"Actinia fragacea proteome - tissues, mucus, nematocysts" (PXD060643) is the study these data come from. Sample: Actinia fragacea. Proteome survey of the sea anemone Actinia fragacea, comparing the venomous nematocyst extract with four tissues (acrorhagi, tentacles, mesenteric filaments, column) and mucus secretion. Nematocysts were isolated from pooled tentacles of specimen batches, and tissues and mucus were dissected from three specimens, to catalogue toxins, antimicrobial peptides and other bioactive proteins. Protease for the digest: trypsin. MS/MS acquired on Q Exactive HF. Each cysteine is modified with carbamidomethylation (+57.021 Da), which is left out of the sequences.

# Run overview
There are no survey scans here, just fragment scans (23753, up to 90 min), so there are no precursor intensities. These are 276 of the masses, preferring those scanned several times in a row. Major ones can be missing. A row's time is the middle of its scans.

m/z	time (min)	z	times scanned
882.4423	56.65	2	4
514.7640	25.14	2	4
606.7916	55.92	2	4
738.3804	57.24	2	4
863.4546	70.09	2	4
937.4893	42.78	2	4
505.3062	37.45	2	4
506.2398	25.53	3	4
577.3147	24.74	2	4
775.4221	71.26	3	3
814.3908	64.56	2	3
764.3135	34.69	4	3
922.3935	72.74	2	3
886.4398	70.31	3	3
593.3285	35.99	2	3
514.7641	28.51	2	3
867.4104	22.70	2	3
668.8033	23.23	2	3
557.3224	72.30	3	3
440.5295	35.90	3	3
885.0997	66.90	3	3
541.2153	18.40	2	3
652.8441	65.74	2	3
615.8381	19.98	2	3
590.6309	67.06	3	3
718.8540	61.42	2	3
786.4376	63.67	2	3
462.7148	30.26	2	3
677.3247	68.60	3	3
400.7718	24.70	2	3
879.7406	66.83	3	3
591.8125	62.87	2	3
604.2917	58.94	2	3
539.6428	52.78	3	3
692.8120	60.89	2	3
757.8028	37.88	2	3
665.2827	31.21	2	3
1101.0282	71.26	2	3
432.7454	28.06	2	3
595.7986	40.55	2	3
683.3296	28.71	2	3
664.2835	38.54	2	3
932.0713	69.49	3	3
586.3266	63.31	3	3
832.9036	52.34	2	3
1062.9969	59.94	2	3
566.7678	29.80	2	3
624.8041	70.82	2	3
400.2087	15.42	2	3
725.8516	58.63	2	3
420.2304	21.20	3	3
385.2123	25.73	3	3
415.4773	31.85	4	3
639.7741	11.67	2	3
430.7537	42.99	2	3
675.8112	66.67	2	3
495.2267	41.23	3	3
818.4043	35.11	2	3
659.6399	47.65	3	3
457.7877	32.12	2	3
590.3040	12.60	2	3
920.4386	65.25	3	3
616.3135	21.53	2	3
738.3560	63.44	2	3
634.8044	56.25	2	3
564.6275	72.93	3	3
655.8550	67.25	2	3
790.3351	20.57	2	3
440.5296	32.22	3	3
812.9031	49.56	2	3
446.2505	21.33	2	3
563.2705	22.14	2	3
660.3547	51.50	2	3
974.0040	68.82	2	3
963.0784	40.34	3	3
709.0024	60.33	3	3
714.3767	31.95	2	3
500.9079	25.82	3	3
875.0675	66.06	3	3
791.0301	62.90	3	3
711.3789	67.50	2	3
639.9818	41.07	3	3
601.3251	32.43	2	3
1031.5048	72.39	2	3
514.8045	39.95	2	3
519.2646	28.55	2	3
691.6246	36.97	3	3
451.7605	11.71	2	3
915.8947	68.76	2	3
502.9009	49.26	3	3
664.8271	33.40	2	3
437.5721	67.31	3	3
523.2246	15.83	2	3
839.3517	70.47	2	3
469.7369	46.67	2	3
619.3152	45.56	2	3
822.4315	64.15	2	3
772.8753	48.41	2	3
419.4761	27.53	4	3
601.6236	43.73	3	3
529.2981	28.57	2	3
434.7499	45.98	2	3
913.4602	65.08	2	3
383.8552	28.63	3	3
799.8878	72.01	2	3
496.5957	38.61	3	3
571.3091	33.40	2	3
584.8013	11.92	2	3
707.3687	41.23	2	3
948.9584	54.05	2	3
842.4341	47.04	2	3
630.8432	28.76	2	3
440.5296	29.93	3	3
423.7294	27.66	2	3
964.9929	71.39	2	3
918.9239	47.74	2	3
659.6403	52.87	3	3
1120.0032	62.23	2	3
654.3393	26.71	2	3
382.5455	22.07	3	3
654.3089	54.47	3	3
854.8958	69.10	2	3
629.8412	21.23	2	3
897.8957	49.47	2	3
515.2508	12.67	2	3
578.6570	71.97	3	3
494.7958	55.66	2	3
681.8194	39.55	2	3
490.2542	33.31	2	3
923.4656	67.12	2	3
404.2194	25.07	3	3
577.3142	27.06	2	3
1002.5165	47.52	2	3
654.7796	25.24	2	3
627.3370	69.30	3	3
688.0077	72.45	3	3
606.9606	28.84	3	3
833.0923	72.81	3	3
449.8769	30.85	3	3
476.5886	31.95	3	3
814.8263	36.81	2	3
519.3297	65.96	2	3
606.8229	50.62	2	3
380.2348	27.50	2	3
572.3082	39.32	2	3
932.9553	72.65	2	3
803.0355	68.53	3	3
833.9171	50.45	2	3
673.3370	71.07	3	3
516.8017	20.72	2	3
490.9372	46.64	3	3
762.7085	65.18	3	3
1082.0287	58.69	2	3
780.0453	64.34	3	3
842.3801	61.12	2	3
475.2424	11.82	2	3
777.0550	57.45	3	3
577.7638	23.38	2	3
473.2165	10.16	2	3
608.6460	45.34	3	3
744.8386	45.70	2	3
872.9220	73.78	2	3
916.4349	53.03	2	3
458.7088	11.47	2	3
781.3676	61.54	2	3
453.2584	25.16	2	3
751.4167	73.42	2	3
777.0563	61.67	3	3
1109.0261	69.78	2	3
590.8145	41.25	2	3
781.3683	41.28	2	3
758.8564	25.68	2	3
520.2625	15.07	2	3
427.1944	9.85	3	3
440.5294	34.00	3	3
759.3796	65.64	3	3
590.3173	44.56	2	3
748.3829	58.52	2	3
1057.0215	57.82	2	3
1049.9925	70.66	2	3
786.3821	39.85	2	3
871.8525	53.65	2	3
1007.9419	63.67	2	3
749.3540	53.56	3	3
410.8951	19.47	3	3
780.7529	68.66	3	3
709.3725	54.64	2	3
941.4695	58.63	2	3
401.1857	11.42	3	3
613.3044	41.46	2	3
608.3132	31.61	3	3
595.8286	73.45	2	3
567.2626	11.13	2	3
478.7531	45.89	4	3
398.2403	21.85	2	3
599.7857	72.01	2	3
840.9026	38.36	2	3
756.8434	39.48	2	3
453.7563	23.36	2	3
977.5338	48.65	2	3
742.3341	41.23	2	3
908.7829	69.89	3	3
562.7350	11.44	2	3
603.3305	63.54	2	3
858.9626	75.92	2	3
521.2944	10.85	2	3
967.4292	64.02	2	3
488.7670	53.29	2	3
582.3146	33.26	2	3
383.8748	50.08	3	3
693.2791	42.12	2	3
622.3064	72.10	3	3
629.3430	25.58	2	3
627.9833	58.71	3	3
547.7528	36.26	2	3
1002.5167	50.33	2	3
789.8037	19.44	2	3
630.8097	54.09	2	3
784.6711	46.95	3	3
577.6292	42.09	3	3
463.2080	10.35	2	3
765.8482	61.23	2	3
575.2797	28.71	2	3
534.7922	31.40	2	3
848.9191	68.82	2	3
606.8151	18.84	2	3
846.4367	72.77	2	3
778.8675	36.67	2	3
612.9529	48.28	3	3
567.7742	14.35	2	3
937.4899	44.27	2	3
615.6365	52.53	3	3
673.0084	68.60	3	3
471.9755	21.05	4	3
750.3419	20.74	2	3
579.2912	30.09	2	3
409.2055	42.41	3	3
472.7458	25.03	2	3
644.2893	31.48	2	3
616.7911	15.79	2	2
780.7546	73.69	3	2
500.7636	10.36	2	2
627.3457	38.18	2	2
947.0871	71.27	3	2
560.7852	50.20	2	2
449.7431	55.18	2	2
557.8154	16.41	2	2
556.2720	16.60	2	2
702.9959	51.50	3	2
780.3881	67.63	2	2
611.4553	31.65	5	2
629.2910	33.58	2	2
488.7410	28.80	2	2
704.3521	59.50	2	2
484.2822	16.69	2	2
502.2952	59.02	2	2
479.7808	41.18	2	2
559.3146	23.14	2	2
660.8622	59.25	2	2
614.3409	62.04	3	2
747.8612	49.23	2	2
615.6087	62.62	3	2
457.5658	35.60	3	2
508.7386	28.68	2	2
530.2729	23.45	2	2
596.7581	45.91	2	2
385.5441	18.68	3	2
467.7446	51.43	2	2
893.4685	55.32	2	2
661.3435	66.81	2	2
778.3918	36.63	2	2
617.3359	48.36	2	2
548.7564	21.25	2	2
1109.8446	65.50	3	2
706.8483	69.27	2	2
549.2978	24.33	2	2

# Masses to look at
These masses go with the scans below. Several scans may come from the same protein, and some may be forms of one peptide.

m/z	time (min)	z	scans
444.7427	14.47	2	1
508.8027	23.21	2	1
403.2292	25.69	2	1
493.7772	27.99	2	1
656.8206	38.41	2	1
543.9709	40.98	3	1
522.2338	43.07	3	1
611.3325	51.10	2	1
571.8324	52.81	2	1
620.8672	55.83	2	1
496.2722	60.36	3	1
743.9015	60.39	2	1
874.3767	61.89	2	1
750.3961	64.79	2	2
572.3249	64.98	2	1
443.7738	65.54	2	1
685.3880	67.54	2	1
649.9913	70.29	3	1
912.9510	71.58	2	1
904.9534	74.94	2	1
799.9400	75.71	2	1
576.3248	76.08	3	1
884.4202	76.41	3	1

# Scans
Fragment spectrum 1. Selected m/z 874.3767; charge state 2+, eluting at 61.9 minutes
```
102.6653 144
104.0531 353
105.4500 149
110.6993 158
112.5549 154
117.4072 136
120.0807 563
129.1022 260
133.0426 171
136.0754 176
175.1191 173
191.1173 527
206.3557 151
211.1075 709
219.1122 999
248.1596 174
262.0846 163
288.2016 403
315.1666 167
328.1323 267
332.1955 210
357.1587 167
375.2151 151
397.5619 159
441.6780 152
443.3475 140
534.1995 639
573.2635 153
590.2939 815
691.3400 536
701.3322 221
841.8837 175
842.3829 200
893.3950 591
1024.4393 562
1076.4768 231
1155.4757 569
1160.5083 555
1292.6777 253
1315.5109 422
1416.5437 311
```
Rank 1: AFLTCMMSDTPNMTK (99%)
Interpreted peaks: 104.0531: Imm-M; 120.0807: Imm-F; 129.1022: y1-H2O; 133.0426: Imm-C(cam); 191.1173: a2; 219.1122: b2; 248.1596: y2; 262.0846: internal TC; 332.1955: b3; 573.2635: y5-NH3; 590.2939: y5; 691.3400: y6; 893.3950: y8; 1024.4393: y9; 1155.4757: y10; 1315.5109: y11; 1416.5437: y12

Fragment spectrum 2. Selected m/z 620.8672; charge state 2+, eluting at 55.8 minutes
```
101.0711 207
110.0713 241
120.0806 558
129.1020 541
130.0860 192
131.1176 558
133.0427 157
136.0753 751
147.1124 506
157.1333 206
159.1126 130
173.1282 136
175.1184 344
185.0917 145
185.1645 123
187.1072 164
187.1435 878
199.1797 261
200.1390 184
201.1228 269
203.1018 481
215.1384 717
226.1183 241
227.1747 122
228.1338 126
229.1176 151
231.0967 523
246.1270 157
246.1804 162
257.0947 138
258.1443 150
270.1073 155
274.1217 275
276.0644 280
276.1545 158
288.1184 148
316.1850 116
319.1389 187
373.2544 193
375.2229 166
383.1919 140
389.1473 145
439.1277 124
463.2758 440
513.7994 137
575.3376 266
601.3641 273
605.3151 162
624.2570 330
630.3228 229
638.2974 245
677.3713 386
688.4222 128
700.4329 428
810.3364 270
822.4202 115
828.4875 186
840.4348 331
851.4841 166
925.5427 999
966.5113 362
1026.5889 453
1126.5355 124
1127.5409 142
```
Rank 1: TITPQVLDVVR (99%)
Interpreted peaks: 101.0711: Imm-Q; 175.1184: y1; 187.1435: a2; 215.1384: b2; 316.1850: b3; 373.2544: y3; 463.2758: y8^2; 513.7994: y9^2; 601.3641: y5; 700.4329: y6; 828.4875: y7; 925.5427: y8; 1026.5889: y9

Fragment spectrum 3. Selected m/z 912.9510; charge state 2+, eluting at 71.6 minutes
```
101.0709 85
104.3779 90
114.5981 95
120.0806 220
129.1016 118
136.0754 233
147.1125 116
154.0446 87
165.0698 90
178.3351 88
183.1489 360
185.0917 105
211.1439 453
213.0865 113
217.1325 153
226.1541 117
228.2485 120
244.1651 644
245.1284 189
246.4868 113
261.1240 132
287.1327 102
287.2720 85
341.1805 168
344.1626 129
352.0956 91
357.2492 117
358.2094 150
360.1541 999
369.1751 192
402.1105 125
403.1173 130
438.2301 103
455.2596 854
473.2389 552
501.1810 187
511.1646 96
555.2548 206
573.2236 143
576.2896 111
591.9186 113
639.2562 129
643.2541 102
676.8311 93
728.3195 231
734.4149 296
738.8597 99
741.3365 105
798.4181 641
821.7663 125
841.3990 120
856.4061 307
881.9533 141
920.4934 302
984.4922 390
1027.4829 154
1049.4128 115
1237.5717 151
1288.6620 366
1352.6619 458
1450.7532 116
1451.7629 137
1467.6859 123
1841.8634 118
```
Rank 1: IPFDPDGVWPM(ox)VPNPK (99%)
Interpreted peaks: 120.0806: Imm-F; 129.1016: y1-H2O; 147.1125: y1; 183.1489: a2; 185.0917: internal DP-CO; 211.1439: b2; 213.0865: internal DP; 217.1325: internal PF-CO; 226.1541: y2-H2O; 244.1651: y2; 245.1284: internal PF; 341.1805: y3-NH3; 344.1626: internal PM(ox)V; 358.2094: b3; 360.1541: internal PFD; 369.1751: internal PDGV; 438.2301: y4-NH3; 455.2596: y4; 473.2389: b4; 555.2548: internal PDGVW; 676.8311: y12^2; 734.4149: y7-CH4SO; 798.4181: y7; 841.3990: b8; 856.4061: y15^2; 920.4934: y8-CH4SO; 984.4922: y8; 1027.4829: b9; 1288.6620: y12-CH4SO; 1352.6619: y12; 1467.6859: b13

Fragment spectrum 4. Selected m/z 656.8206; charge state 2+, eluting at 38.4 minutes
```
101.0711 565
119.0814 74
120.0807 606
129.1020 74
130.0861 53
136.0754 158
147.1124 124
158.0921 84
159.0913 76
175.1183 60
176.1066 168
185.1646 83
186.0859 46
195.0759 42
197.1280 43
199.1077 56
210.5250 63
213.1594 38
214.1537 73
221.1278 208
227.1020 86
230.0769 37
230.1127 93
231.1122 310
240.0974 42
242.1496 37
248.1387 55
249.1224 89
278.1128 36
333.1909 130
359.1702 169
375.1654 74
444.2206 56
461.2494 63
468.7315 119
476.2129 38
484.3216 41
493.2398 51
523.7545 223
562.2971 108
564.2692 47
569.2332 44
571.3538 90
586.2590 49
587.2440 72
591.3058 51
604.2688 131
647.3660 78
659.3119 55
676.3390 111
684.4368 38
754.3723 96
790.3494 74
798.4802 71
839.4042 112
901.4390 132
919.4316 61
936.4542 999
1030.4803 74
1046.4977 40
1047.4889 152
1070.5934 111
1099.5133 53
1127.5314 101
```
Rank 1: FTQPYNTQWK (99%)
Interpreted peaks: 101.0711: Imm-Q; 120.0807: Imm-F; 129.1020: y1-H2O; 130.0861: y1-NH3; 136.0754: Imm-Y; 147.1124: y1; 159.0913: Imm-W; 221.1278: a2; 230.1127: internal TQ; 231.1122: b2-H2O; 249.1224: b2; 278.1128: internal YN; 333.1909: y2; 359.1702: b3-H2O; 375.1654: internal PYN; 444.2206: y3-NH3; 461.2494: y3; 468.7315: y7^2; 476.2129: internal PYNT; 523.7545: y8-H2O^2; 562.2971: y4; 604.2688: internal PYNTQ; 659.3119: y5-NH3; 676.3390: y5; 790.3494: internal PYNTQW; 839.4042: y6; 919.4316: y7-NH3; 936.4542: y7; 1046.4977: y8-H2O; 1047.4889: y8-NH3

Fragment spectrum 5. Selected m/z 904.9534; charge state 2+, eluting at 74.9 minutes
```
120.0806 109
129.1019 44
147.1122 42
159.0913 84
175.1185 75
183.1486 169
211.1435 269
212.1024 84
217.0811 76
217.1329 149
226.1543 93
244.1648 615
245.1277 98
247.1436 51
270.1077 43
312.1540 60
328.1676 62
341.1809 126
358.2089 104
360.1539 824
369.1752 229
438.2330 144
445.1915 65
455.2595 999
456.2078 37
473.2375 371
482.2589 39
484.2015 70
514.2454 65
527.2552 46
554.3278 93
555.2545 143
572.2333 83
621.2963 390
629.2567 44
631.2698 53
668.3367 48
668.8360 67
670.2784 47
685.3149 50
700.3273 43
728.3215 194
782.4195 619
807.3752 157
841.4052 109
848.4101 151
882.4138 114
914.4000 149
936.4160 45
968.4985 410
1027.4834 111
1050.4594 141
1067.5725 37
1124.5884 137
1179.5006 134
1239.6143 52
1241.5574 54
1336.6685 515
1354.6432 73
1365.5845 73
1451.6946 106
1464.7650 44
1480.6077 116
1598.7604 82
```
Compared with scan 3, the neutral mass is about 16.00 Da lighter. Shared peaks include scan 3's b2, b3, b4, b8, b9, y1, y2 and y4. Moved by the same mass, divided by the ion's charge: that scan's b13 to 1451.6946, y7 to 782.4195, y8 to 968.4985, y12 to 1336.6685, y12^2 to 668.8360.
Rank 1: IPFDPDGVWPMVPNPK (99%)
Interpreted peaks: 120.0806: Imm-F; 129.1019: y1-H2O; 147.1122: y1; 159.0913: Imm-W; 183.1486: a2; 211.1435: b2; 212.1024: internal PN; 217.1329: internal PF-CO; 226.1543: y2-H2O; 244.1648: y2; 245.1277: internal PF; 270.1077: internal PDG; 328.1676: internal PMV; 341.1809: y3-NH3; 358.2089: b3; 360.1539: internal PFD; 369.1752: internal PDGV; 438.2330: y4-NH3; 455.2595: y4; 473.2375: b4; 514.2454: internal VWPM; 554.3278: y5; 555.2545: internal PDGVW; 572.2333: internal PFDPD; 629.2567: internal PFDPDG; 668.3367: y6-NH3; 668.8360: y12^2; 685.3149: b6; 782.4195: y7; 841.4052: b8; 848.4101: y15^2; 968.4985: y8; 1027.4834: b9; 1067.5725: y9; 1124.5884: y10; 1239.6143: y11; 1336.6685: y12; 1354.6432: b12; 1451.6946: b13; 1598.7604: y14

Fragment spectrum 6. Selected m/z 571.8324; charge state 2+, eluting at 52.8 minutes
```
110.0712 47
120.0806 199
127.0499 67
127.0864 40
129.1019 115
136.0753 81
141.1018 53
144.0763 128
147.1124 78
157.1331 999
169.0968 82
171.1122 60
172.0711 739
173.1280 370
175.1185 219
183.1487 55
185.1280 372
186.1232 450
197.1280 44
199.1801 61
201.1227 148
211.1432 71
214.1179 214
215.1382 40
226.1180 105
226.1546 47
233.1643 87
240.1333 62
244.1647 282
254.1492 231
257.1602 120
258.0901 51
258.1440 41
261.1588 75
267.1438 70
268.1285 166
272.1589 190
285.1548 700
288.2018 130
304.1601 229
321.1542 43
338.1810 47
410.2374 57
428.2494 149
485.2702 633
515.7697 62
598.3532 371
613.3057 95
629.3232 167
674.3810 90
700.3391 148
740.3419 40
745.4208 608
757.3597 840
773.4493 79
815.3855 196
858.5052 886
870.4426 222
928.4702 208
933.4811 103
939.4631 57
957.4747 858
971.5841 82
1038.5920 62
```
Rank 1: NGIIFIGPSPK (99%)
Interpreted peaks: 120.0806: Imm-F; 129.1019: y1-H2O; 144.0763: a2; 147.1124: y1; 172.0711: b2; 226.1546: y2-H2O; 244.1647: y2; 257.1602: a3; 267.1438: b3-H2O; 268.1285: b3-NH3; 285.1548: b3; 410.2374: y4-H2O; 428.2494: y4; 485.2702: y5; 598.3532: y6; 745.4208: y7; 858.5052: y8; 971.5841: y9
Another precursor seems to contribute: AISLGSFQYR, 2+, precursor 571.30. Ions: 175.1185: y1; 185.1280: b2; 272.1589: b3; 338.1810: y2; 613.3057: y4; 700.3391: y5; 757.3597: y6; 870.4426: y7; 957.4747: y8

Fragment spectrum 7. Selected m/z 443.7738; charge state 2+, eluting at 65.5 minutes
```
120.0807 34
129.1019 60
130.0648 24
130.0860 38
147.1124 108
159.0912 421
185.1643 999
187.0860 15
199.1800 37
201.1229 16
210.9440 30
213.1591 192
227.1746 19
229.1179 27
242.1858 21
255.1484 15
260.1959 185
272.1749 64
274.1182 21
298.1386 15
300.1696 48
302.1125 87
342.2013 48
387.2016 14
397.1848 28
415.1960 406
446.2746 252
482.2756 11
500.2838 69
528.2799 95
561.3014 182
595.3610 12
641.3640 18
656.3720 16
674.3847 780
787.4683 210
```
Rank 1: VILDWLK (98%)
Interpreted peaks: 129.1019: y1-H2O; 130.0860: y1-NH3; 147.1124: y1; 159.0912: Imm-W; 185.1643: a2; 199.1800: internal IL-CO; 201.1229: internal LD-CO; 213.1591: b2; 227.1746: internal IL; 229.1179: internal LD; 242.1858: y2-H2O; 260.1959: y2; 272.1749: internal WL-CO; 274.1182: internal DW-CO; 300.1696: internal WL; 302.1125: internal DW; 342.2013: internal ILD; 415.1960: internal LDW; 446.2746: y3; 528.2799: internal ILDW; 561.3014: y4; 656.3720: y5-H2O; 674.3847: y5; 787.4683: y6

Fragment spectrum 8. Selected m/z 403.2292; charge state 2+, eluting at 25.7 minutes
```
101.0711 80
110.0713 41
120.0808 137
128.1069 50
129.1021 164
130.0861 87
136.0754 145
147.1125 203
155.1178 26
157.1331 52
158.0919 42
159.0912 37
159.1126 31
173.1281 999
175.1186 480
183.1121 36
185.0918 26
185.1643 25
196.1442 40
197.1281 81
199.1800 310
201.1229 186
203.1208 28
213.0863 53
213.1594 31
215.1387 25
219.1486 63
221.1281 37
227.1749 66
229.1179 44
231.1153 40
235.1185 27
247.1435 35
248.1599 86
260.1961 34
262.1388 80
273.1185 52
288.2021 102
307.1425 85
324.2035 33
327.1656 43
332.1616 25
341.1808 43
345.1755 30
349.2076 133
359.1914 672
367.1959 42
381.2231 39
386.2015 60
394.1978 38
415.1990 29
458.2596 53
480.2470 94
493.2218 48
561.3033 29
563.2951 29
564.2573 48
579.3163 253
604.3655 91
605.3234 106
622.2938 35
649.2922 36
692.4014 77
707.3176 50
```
Rank 1: TVFVPDK (90%)
Interpreted peaks: 120.0808: Imm-F; 129.1021: y1-H2O; 130.0861: y1-NH3; 147.1125: y1; 173.1281: a2; 183.1121: b2-H2O; 185.0918: internal PD-CO; 197.1281: internal VP; 201.1229: b2; 213.0863: internal PD; 219.1486: internal VF-CO; 247.1435: internal VF; 262.1388: y2; 341.1808: y3-H2O; 359.1914: y3; 458.2596: y4; 605.3234: y5

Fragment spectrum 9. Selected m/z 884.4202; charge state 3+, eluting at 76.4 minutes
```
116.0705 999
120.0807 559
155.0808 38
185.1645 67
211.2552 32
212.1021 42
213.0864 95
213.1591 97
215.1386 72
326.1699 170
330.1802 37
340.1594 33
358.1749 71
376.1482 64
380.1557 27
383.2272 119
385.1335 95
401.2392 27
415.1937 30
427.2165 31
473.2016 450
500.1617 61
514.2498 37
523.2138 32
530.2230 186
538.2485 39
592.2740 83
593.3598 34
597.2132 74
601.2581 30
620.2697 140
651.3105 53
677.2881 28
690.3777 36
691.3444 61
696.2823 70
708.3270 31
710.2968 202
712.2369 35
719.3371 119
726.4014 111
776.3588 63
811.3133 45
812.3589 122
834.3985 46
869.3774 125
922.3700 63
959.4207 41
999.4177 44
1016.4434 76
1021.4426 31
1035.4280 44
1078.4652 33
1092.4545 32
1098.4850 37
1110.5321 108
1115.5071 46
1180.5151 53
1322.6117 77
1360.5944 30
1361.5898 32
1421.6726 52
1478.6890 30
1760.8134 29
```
Rank 1: LVSTPIDPDGDPDVGPNAGPPYDFVP (90%)
Interpreted peaks: 116.0705: y1; 120.0807: Imm-F; 155.0808: internal GP; 185.1645: a2; 212.1021: internal PN; 213.0864: internal DP; 213.1591: b2; 215.1386: y2; 326.1699: internal PID; 340.1594: internal GPNA; 358.1749: internal PPY; 376.1482: internal PYD; 383.2272: b4-H2O; 385.1335: internal DPDG; 401.2392: b4; 415.1937: internal GPPY; 427.2165: internal TPID; 473.2016: internal PPYD; 523.2138: internal PYDF; 538.2485: internal PIDPD; 593.3598: b6-H2O; 597.2132: internal PDGDPD; 620.2697: internal PPYDF; 719.3371: y6-H2O; 726.4014: b7; 834.3985: y7; 1110.5321: b11; 1322.6117: b13; 1421.6726: b14; 1478.6890: b15; 1760.8134: b18

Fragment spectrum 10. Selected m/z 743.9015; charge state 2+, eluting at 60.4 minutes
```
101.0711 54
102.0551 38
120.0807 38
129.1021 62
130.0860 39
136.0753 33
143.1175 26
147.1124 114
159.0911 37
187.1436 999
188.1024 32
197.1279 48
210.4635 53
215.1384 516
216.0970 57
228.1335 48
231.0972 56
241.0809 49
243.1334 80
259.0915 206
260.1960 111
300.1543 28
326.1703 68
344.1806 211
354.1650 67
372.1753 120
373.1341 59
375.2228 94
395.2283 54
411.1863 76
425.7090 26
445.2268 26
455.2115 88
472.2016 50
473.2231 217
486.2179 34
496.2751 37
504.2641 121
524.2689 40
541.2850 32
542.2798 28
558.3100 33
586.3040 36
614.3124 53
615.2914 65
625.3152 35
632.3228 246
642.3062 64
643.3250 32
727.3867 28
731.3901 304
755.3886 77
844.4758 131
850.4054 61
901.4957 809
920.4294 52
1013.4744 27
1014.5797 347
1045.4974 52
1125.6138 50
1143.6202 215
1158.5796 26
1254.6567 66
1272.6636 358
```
Rank 1: TLEELGLVQEDIK (99%)
Interpreted peaks: 101.0711: Imm-Q; 102.0551: Imm-E; 129.1021: y1-H2O; 130.0860: y1-NH3; 147.1124: y1; 187.1436: a2; 197.1279: b2-H2O; 215.1384: b2; 228.1335: internal VQ; 231.0972: internal EE-CO; 241.0809: internal EE-H2O; 243.1334: internal LE; 259.0915: internal EE; 260.1960: y2; 300.1543: internal ELG; 326.1703: b3-H2O; 344.1806: b3; 354.1650: internal LEE-H2O; 372.1753: internal LEE; 373.1341: internal QED; 375.2228: y3; 445.2268: a4; 455.2115: b4-H2O; 472.2016: internal VQED; 473.2231: b4; 486.2179: internal QEDI; 504.2641: y4; 558.3100: a5; 586.3040: b5; 614.3124: y5-H2O; 615.2914: y5-NH3; 625.3152: b6-H2O; 632.3228: y5; 643.3250: b6; 731.3901: y6; 844.4758: y7; 901.4957: y8; 1014.5797: y9; 1125.6138: y10-H2O; 1143.6202: y10; 1254.6567: y11-H2O; 1272.6636: y11

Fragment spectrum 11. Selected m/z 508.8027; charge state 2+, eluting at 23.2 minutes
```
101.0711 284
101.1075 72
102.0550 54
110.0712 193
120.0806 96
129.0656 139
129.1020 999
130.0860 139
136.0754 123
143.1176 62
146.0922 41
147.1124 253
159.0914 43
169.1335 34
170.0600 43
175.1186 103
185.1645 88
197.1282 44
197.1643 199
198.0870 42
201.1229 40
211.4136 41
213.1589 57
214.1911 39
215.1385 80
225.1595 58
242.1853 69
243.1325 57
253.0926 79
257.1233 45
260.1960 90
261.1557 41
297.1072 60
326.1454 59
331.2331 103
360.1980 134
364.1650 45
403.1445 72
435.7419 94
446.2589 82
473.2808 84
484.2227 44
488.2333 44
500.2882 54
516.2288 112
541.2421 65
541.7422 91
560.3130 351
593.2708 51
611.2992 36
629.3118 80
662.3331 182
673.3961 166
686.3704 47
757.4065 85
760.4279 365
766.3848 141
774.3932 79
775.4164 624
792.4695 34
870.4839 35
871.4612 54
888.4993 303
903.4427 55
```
Rank 1: KILTDDALK (99%)
Interpreted peaks: 101.1075: a1; 129.1020: y1-H2O; 130.0860: y1-NH3; 147.1124: y1; 214.1911: a2; 225.1595: b2-NH3; 242.1853: b2; 260.1960: y2; 331.2331: y3; 403.1445: internal TDDA; 446.2589: y4; 500.2882: prec-NH3^2; 662.3331: y6; 686.3704: b6; 757.4065: b7; 775.4164: y7; 870.4839: b8; 888.4993: y8

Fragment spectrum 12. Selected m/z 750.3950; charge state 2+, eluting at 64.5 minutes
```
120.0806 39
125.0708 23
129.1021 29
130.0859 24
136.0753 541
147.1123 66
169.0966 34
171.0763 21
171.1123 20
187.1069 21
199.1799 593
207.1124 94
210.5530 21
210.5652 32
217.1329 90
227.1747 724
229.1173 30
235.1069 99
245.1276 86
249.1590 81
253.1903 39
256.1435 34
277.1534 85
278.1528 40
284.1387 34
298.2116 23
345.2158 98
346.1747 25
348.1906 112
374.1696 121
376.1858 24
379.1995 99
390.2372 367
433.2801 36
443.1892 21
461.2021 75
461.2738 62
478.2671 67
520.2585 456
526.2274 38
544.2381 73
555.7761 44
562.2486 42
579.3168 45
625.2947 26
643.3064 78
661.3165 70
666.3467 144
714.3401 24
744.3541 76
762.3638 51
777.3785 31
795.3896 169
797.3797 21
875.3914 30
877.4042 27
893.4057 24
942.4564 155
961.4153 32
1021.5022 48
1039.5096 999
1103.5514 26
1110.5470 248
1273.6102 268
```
Rank 1: LLYAPFESTVTMK (99%)
Interpreted peaks: 120.0806: Imm-F; 129.1021: y1-H2O; 130.0859: y1-NH3; 136.0753: Imm-Y; 147.1123: y1; 169.0966: internal AP; 199.1799: a2; 207.1124: internal YA-CO; 217.1329: internal PF-CO; 227.1747: b2; 235.1069: internal YA; 245.1276: internal PF; 249.1590: internal LY-CO; 277.1534: internal LY; 278.1528: y2; 348.1906: internal LYA; 374.1696: internal PFE; 379.1995: y3; 390.2372: b3; 433.2801: a4; 461.2021: internal PFES; 461.2738: b4; 478.2671: y4; 520.2585: y9^2; 555.7761: y10^2; 562.2486: internal PFEST; 579.3168: y5; 661.3165: internal PFESTV; 666.3467: y6; 777.3785: y7-H2O; 795.3896: y7; 942.4564: y8; 1021.5022: y9-H2O; 1039.5096: y9; 1110.5470: y10; 1273.6102: y11

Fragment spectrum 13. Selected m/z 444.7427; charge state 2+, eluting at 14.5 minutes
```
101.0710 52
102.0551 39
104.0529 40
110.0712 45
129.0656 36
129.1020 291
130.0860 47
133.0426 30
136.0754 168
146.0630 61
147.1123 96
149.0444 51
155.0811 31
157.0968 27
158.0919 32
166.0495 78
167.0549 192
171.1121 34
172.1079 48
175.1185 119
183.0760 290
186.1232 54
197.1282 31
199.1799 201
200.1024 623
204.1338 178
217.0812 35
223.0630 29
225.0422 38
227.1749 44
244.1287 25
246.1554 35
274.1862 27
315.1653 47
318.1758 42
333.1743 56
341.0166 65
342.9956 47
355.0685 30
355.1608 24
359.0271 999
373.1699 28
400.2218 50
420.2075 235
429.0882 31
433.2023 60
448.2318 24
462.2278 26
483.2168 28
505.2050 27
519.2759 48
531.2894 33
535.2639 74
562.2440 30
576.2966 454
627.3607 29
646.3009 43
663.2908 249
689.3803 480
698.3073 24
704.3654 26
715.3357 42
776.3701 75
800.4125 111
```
Rank 1: AQIGVSEGK (99%)
Interpreted peaks: 101.0710: Imm-Q; 102.0551: Imm-E; 129.1020: y1-H2O; 130.0860: y1-NH3; 147.1123: y1; 157.0968: internal GV; 171.1121: internal IG; 172.1079: a2; 183.0760: b2-NH3; 186.1232: y2-H2O; 200.1024: b2; 204.1338: y2; 217.0812: internal SE; 244.1287: internal GVS; 315.1653: y3-H2O; 333.1743: y3; 373.1699: internal GVSE; 400.2218: y8-H2O^2; 420.2075: y4; 519.2759: y5; 576.2966: y6; 689.3803: y7; 800.4125: y8-NH3

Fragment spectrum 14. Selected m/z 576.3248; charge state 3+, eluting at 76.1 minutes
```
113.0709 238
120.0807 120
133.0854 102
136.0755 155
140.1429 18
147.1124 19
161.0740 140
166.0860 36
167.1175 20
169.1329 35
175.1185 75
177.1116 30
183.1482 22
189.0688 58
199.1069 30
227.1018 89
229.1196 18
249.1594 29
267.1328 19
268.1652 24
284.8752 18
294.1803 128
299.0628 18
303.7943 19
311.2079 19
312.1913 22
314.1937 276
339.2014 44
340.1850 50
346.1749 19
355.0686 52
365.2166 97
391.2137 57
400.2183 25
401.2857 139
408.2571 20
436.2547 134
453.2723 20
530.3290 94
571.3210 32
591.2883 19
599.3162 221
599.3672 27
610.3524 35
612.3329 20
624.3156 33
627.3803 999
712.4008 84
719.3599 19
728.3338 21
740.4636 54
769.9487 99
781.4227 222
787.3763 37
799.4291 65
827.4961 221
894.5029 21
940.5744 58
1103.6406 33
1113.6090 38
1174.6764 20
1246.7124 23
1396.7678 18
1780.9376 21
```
Rank 1: GMPPVAAYLSIPEIIR (99%)
Interpreted peaks: 136.0755: Imm-Y; 161.0740: a2; 175.1185: y1; 189.0688: b2; 199.1069: internal PE-CO; 227.1018: internal PE; 268.1652: internal PVA; 294.1803: internal PPV; 314.1937: y5^2; 339.2014: internal PVAA; 340.1850: internal IPE; 365.2166: internal PPVA; 401.2857: y3; 436.2547: internal PPVAA; 453.2723: internal IPEI; 530.3290: y4; 599.3162: internal PPVAAY; 610.3524: y5-NH3; 624.3156: b7; 627.3803: y5; 740.4636: y6; 769.9487: y14^2; 787.3763: b8; 827.4961: y7; 940.5744: y8; 1103.6406: y9; 1174.6764: y10

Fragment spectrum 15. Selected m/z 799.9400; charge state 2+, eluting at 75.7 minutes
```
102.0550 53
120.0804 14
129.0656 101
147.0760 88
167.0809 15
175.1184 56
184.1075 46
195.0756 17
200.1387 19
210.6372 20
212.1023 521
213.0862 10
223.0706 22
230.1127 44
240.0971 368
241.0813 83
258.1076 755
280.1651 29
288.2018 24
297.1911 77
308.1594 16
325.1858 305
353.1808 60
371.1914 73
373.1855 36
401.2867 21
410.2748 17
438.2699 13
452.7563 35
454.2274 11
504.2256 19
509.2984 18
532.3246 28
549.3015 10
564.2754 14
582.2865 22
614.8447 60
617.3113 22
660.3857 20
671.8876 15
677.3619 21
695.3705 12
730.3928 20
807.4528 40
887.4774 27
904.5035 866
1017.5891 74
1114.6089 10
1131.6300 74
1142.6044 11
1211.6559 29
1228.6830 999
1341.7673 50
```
Rank 1: EQIPNIPFQMLLR (99%)
Interpreted peaks: 102.0550: a1; 120.0804: Imm-F; 175.1184: y1; 184.1075: internal PN-CO; 212.1023: internal PN; 230.1127: a2; 240.0971: b2-H2O; 241.0813: b2-NH3; 258.1076: b2; 288.2018: y2; 325.1858: internal IPN; 353.1808: b3-H2O; 371.1914: b3; 373.1855: internal PFQ; 401.2867: y3; 438.2699: internal IPNI; 452.7563: y7^2; 504.2256: internal PFQM; 509.2984: y8^2; 532.3246: y4; 564.2754: b5-H2O; 582.2865: b5; 614.8447: y10^2; 617.3113: internal PFQML; 660.3857: y5; 677.3619: b6-H2O; 695.3705: b6; 730.3928: internal PFQMLL; 807.4528: y6; 887.4774: y7-NH3; 904.5035: y7; 1017.5891: y8; 1114.6089: y9-NH3; 1131.6300: y9; 1211.6559: y10-NH3; 1228.6830: y10; 1341.7673: y11

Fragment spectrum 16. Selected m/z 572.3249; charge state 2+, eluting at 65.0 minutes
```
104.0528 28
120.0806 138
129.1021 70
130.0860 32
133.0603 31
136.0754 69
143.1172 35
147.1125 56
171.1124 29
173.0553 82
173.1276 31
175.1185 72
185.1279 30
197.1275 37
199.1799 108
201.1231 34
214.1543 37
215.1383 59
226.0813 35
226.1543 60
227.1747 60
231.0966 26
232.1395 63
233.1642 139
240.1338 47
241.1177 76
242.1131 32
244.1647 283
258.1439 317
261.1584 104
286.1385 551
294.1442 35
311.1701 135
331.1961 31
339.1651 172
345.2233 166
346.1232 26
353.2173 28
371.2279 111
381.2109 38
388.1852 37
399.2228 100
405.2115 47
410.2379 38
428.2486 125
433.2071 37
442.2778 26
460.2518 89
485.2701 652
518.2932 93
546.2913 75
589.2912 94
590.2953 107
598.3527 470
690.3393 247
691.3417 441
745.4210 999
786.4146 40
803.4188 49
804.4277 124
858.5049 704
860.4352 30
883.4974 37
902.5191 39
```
Against scan 6, this peptide measures about 0.98 Da heavier. The peaks in common include scan 6's y1, y2, y4, y5, y6, y7 and y8. Shifted by that mass: that scan's b2 to 173.0553, b3 to 286.1385.
Rank 1: N(deam)GIIFIGPSPK (98%)
Interpreted peaks: 120.0806: Imm-F; 129.1021: y1-H2O; 130.0860: y1-NH3; 143.1172: internal GI-CO; 147.1125: y1; 171.1124: internal GI; 173.0553: b2; 199.1799: internal II-CO; 226.1543: y2-H2O; 227.1747: internal II; 233.1642: internal IF-CO; 242.1131: internal GPS; 244.1647: y2; 258.1439: a3; 261.1584: internal IF; 286.1385: b3; 331.1961: y3; 339.1651: internal GPSP; 371.2279: a4; 381.2109: b4-H2O; 399.2228: b4; 410.2379: y4-H2O; 428.2486: y4; 485.2701: y5; 518.2932: a5; 546.2913: b5; 598.3527: y6; 745.4210: y7; 858.5049: y8

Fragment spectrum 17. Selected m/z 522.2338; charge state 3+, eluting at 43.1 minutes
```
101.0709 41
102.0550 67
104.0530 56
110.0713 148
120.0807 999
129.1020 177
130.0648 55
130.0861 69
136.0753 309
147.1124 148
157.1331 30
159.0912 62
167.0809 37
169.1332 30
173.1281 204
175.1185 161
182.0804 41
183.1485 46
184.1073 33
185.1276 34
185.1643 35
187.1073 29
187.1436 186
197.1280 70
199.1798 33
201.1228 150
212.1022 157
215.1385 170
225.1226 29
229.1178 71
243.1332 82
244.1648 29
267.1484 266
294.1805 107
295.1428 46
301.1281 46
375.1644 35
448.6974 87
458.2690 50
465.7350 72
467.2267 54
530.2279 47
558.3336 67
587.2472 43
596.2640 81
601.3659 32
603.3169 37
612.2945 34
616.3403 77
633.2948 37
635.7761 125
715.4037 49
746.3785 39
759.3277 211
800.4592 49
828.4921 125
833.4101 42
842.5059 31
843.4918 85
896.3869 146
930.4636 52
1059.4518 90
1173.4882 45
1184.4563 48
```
Rank 1: FFPNYHYEYER (99%)
Interpreted peaks: 102.0550: Imm-E; 110.0713: Imm-H; 120.0807: Imm-F; 136.0753: Imm-Y; 175.1185: y1; 184.1073: internal PN-CO; 212.1022: internal PN; 267.1484: a2; 295.1428: b2; 301.1281: internal YH; 375.1644: internal PNY; 448.6974: y6^2; 467.2267: y3; 530.2279: y7^2; 587.2472: y8^2; 596.2640: y4; 635.7761: y9^2; 759.3277: y5; 896.3869: y6; 1059.4518: y7; 1173.4882: y8

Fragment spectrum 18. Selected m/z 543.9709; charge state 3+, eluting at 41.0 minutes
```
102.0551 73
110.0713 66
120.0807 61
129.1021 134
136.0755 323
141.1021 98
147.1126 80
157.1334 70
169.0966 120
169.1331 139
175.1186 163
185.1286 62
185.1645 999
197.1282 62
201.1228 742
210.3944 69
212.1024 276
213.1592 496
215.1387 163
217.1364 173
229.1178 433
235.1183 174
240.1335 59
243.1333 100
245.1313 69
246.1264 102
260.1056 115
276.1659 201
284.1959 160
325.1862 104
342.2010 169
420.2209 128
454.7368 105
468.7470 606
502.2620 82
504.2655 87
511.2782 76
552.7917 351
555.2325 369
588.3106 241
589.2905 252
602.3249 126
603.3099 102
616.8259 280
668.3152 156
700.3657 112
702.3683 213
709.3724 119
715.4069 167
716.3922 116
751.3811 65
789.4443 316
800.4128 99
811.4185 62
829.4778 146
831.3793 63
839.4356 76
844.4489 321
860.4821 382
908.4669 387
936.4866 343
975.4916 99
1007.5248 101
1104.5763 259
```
Rank 1: IVEIAPAPHISPETR (99%)
Interpreted peaks: 102.0551: Imm-E; 110.0713: Imm-H; 141.1021: internal AP-CO; 157.1334: internal IA-CO; 169.0966: internal AP; 175.1186: y1; 185.1286: internal IA; 185.1645: a2; 201.1228: internal IS; 213.1592: b2; 215.1387: internal EI-CO; 229.1178: internal VE; 235.1183: internal PH; 240.1335: internal APA; 243.1333: internal EI; 276.1659: y2; 342.2010: b3; 420.2209: y7^2; 468.7470: y8^2; 502.2620: y4; 504.2655: y9^2; 552.7917: y10^2; 588.3106: y11^2; 589.2905: y5; 700.3657: y13-H2O^2; 709.3724: y13^2; 839.4356: y7; 936.4866: y8; 1007.5248: y9; 1104.5763: y10

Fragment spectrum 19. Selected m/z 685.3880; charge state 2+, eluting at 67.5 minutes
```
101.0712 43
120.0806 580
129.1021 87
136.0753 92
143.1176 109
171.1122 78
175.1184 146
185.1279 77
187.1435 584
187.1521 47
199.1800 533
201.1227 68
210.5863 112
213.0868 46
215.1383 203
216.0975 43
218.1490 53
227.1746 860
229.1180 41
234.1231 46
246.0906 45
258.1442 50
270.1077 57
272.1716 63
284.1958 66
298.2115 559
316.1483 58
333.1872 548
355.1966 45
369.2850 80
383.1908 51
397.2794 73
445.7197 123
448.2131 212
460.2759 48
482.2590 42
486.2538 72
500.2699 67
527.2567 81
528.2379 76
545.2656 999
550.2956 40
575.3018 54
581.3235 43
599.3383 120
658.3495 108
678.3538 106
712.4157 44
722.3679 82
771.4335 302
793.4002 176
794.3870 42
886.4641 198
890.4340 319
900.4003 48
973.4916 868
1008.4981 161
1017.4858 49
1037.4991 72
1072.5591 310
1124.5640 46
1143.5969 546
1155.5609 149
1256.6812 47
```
Rank 1: ILAVSDLLPN(deam)GTR (99%)
Interpreted peaks: 143.1176: internal AV-CO; 171.1122: internal AV; 175.1184: y1; 185.1279: internal LA; 199.1800: a2; 201.1227: internal DL-CO; 213.0868: internal PN(deam); 227.1746: b2; 229.1180: internal DL; 258.1442: internal AVS; 270.1077: internal PN(deam)G; 284.1958: internal LAV; 298.2115: b3; 316.1483: internal SDL; 333.1872: y3; 369.2850: a4; 383.1908: internal LPN(deam)G; 397.2794: b4; 448.2131: y4; 527.2567: y5-H2O; 528.2379: y5-NH3; 545.2656: y5; 581.3235: b6-H2O; 599.3383: b6; 658.3495: y6; 712.4157: b7; 771.4335: y7; 886.4641: y8; 973.4916: y9; 1072.5591: y10; 1143.5969: y11; 1256.6812: y12

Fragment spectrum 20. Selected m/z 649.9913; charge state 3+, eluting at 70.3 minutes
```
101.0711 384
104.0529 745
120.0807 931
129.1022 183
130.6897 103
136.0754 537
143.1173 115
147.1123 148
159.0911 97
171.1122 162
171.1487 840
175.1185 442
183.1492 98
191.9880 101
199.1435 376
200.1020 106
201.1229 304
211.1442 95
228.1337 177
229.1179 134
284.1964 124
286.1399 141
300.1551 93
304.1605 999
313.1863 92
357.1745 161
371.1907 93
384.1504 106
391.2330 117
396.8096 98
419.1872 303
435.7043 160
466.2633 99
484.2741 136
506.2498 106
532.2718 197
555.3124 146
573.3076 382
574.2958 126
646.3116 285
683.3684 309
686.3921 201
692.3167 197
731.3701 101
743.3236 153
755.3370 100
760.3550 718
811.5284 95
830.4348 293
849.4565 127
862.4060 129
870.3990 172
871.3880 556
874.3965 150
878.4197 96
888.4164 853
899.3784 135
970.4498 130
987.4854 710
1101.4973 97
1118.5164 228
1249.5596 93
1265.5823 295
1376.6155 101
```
Rank 1: VVGDLAQFMVQNNLDER (99%)
Interpreted peaks: 101.0711: Imm-Q; 104.0529: Imm-M; 120.0807: Imm-F; 171.1487: a2; 175.1185: y1; 199.1435: b2; 200.1020: internal AQ; 201.1229: internal DL-CO; 228.1337: internal VQ; 229.1179: internal DL; 286.1399: internal GDL; 300.1551: internal DLA; 304.1605: y2; 313.1863: internal LAQ; 357.1745: internal GDLA; 371.1907: b4; 419.1872: y3; 435.7043: y7-H2O^2; 466.2633: b5-H2O; 484.2741: b5; 532.2718: y4; 555.3124: b6; 646.3116: y5; 683.3684: b7; 743.3236: y6-NH3; 760.3550: y6; 830.4348: b8; 870.3990: y7-H2O; 871.3880: y7-NH3; 888.4164: y7; 970.4498: y8-NH3; 987.4854: y8; 1101.4973: y9-NH3; 1118.5164: y9; 1265.5823: y10; 1376.6155: y11-NH3

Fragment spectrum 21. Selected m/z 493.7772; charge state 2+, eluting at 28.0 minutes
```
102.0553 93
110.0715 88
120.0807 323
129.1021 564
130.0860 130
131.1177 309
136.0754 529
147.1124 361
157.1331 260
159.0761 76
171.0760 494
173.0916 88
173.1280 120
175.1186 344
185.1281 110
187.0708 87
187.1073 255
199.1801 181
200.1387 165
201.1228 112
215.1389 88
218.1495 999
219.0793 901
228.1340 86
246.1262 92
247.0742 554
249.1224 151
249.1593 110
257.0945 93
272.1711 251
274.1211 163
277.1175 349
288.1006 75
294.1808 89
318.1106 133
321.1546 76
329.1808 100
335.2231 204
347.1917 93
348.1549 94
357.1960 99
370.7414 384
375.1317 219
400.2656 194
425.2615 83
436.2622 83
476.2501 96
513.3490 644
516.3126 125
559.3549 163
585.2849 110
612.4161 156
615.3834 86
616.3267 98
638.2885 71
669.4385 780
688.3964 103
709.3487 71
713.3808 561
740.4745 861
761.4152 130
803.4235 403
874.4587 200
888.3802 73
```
Rank 1: DMAGVLKPR (99%)
Interpreted peaks: 175.1186: y1; 219.0793: a2; 228.1340: internal AGV; 247.0742: b2; 272.1711: y2; 318.1106: b3; 335.2231: y6^2; 370.7414: y7^2; 375.1317: b4; 400.2656: y3; 436.2622: y8^2; 513.3490: y4; 612.4161: y5; 669.4385: y6; 740.4745: y7

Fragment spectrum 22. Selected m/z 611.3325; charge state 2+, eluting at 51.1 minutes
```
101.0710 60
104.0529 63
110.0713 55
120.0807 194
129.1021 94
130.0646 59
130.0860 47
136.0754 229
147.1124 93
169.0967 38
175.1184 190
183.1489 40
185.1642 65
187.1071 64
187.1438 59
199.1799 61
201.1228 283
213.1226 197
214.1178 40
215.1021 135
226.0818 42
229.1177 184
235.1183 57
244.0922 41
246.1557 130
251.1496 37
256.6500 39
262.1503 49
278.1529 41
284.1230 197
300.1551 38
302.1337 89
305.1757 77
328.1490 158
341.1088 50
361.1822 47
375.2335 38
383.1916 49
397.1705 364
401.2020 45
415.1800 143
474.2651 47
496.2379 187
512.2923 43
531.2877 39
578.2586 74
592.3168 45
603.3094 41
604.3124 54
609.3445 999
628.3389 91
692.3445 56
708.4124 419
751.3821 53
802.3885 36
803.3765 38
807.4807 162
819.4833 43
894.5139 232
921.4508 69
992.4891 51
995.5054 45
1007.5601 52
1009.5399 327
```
Rank 1: (ac)-AVDSVVPHLSR (99%)
Interpreted peaks: 110.0713: Imm-H; 169.0967: internal SV-H2O; 175.1184: y1; 187.1071: internal SV; 201.1228: internal LS; 213.1226: b2; 215.1021: internal VD; 235.1183: internal PH; 251.1496: internal HL; 262.1503: y2; 284.1230: internal VDS-H2O; 300.1551: a3; 302.1337: internal VDS; 305.1757: y5^2; 328.1490: b3; 375.2335: y3; 397.1705: b4-H2O; 401.2020: internal VDSV; 415.1800: b4; 496.2379: b5-H2O; 512.2923: y4; 592.3168: y5-NH3; 609.3445: y5; 708.4124: y6; 807.4807: y7; 894.5139: y8; 1009.5399: y9

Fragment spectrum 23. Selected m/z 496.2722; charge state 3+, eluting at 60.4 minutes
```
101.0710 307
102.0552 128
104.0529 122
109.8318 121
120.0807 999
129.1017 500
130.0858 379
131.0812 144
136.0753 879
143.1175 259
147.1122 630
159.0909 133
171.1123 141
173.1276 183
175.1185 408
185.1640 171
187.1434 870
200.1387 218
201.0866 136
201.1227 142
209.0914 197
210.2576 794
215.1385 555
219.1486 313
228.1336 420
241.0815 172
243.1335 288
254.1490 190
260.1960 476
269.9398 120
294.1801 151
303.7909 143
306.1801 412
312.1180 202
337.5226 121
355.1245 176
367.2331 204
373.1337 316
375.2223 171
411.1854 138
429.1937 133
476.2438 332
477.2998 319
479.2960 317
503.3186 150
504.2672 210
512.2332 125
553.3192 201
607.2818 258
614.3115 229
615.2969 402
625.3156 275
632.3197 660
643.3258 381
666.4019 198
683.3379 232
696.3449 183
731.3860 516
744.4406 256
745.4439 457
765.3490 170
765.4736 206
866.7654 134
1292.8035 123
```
The same neutral mass as scan 10, at another charge and at about the same time. The peaks in common include scan 10's b2, b6, y1, y2, y3, y4, y5 and y6.
Rank 1: TLEELGLVQEDIK (99%)
Interpreted peaks: 101.0710: Imm-Q; 102.0552: Imm-E; 129.1017: y1-H2O; 130.0858: y1-NH3; 147.1122: y1; 187.1434: a2; 215.1385: b2; 260.1960: y2; 355.1245: internal QED-H2O; 373.1337: internal QED; 375.2223: y3; 429.1937: internal EELG; 504.2672: y4; 614.3115: y5-H2O; 615.2969: y5-NH3; 625.3156: b6-H2O; 632.3197: y5; 643.3258: b6; 731.3860: y6

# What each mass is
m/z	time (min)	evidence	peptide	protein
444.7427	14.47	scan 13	AQIGVSEGK	Pyruvate carboxylase (A0A6P8IKJ8)
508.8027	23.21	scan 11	KILTDDALK	Pyruvate carboxylase (A0A6P8IKJ8)
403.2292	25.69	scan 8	TVFVPDK	Pyruvate carboxylase (A0A6P8IKJ8)
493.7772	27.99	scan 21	DMAGVLKPR	Pyruvate carboxylase (A0A6P8IKJ8)
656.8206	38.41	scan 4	FTQPYNTQWK	Serine-arginine protein 55-like (A0A6P8IXE9)
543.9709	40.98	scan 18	IVEIAPAPHISPETR	Pyruvate carboxylase (A0A6P8IKJ8)
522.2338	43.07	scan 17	FFPNYHYEYER	Uncharacterized protein LOC116294985 (A0A6P8I0Y9)
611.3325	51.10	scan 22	(ac)-AVDSVVPHLSR	1,4-alpha-glucan-branching enzyme-like isoform X1 (A0A6P8IG85)
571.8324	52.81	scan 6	NGIIFIGPSPK	Pyruvate carboxylase (A0A6P8IKJ8)
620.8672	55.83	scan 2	TITPQVLDVVR	Constitutive coactivator of PPAR-gamma-like protein 1 (A0A6P8IZ60)
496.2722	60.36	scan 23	TLEELGLVQEDIK	Pyruvate carboxylase (A0A6P8IKJ8)
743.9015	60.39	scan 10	TLEELGLVQEDIK	Pyruvate carboxylase (A0A6P8IKJ8)
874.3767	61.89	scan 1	AFLTCMMSDTPNMTK	Constitutive coactivator of PPAR-gamma-like protein 1 (A0A6P8IZ60)
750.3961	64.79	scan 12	LLYAPFESTVTMK	Pyruvate carboxylase (A0A6P8IKJ8)
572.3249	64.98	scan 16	N(deam)GIIFIGPSPK	Pyruvate carboxylase (A0A6P8IKJ8)
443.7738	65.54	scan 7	VILDWLK	Uncharacterized protein LOC116294985 (A0A6P8I0Y9)
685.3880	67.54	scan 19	ILAVSDLLPN(deam)GTR	Pyruvate carboxylase (A0A6P8IKJ8)
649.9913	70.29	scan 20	VVGDLAQFMVQNNLDER	Pyruvate carboxylase (A0A6P8IKJ8)
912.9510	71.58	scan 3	IPFDPDGVWPM(ox)VPNPK	Uncharacterized protein LOC116294985 (A0A6P8I0Y9)
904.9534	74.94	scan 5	IPFDPDGVWPMVPNPK	Uncharacterized protein LOC116294985 (A0A6P8I0Y9)
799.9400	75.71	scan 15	EQIPNIPFQMLLR	Pyruvate carboxylase (A0A6P8IKJ8)
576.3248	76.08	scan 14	GMPPVAAYLSIPEIIR	Pyruvate carboxylase (A0A6P8IKJ8)
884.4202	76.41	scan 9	LVSTPIDPDGDPDVGPNAGPPYDFVP	Uncharacterized protein LOC116294985 (A0A6P8I0Y9)

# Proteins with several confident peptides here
- Scans 1 and 2: 2 peptides of Constitutive coactivator of PPAR-gamma-like protein 1 (LOC116305459, A0A6P8IZ60, Actinia tenebrosa). These scans cover residues 517-527 and 646-660 of its 1104 residues.
- Scans 3, 5, 7, 9 and 17: 4 peptides of Uncharacterized protein LOC116294985 (LOC116294985, A0A6P8I0Y9, Actinia tenebrosa). These scans cover residues 629-635, 852-862, 999-1014 and 1070-1095 of its 1095 residues.
- Scans 6, 8, 10, 11, 12, 13, 14, 15, 16, 18, 19, 20, 21 and 23: 12 peptides of Pyruvate carboxylase (LOC116302224, A0A6P8IKJ8, Actinia tenebrosa). These scans cover residues 102-117, 147-157, 287-310, 360-381, 647-659, 757-765, 858-870, 928-944, 1078-1090 and 1102-1108 of its 1197 residues.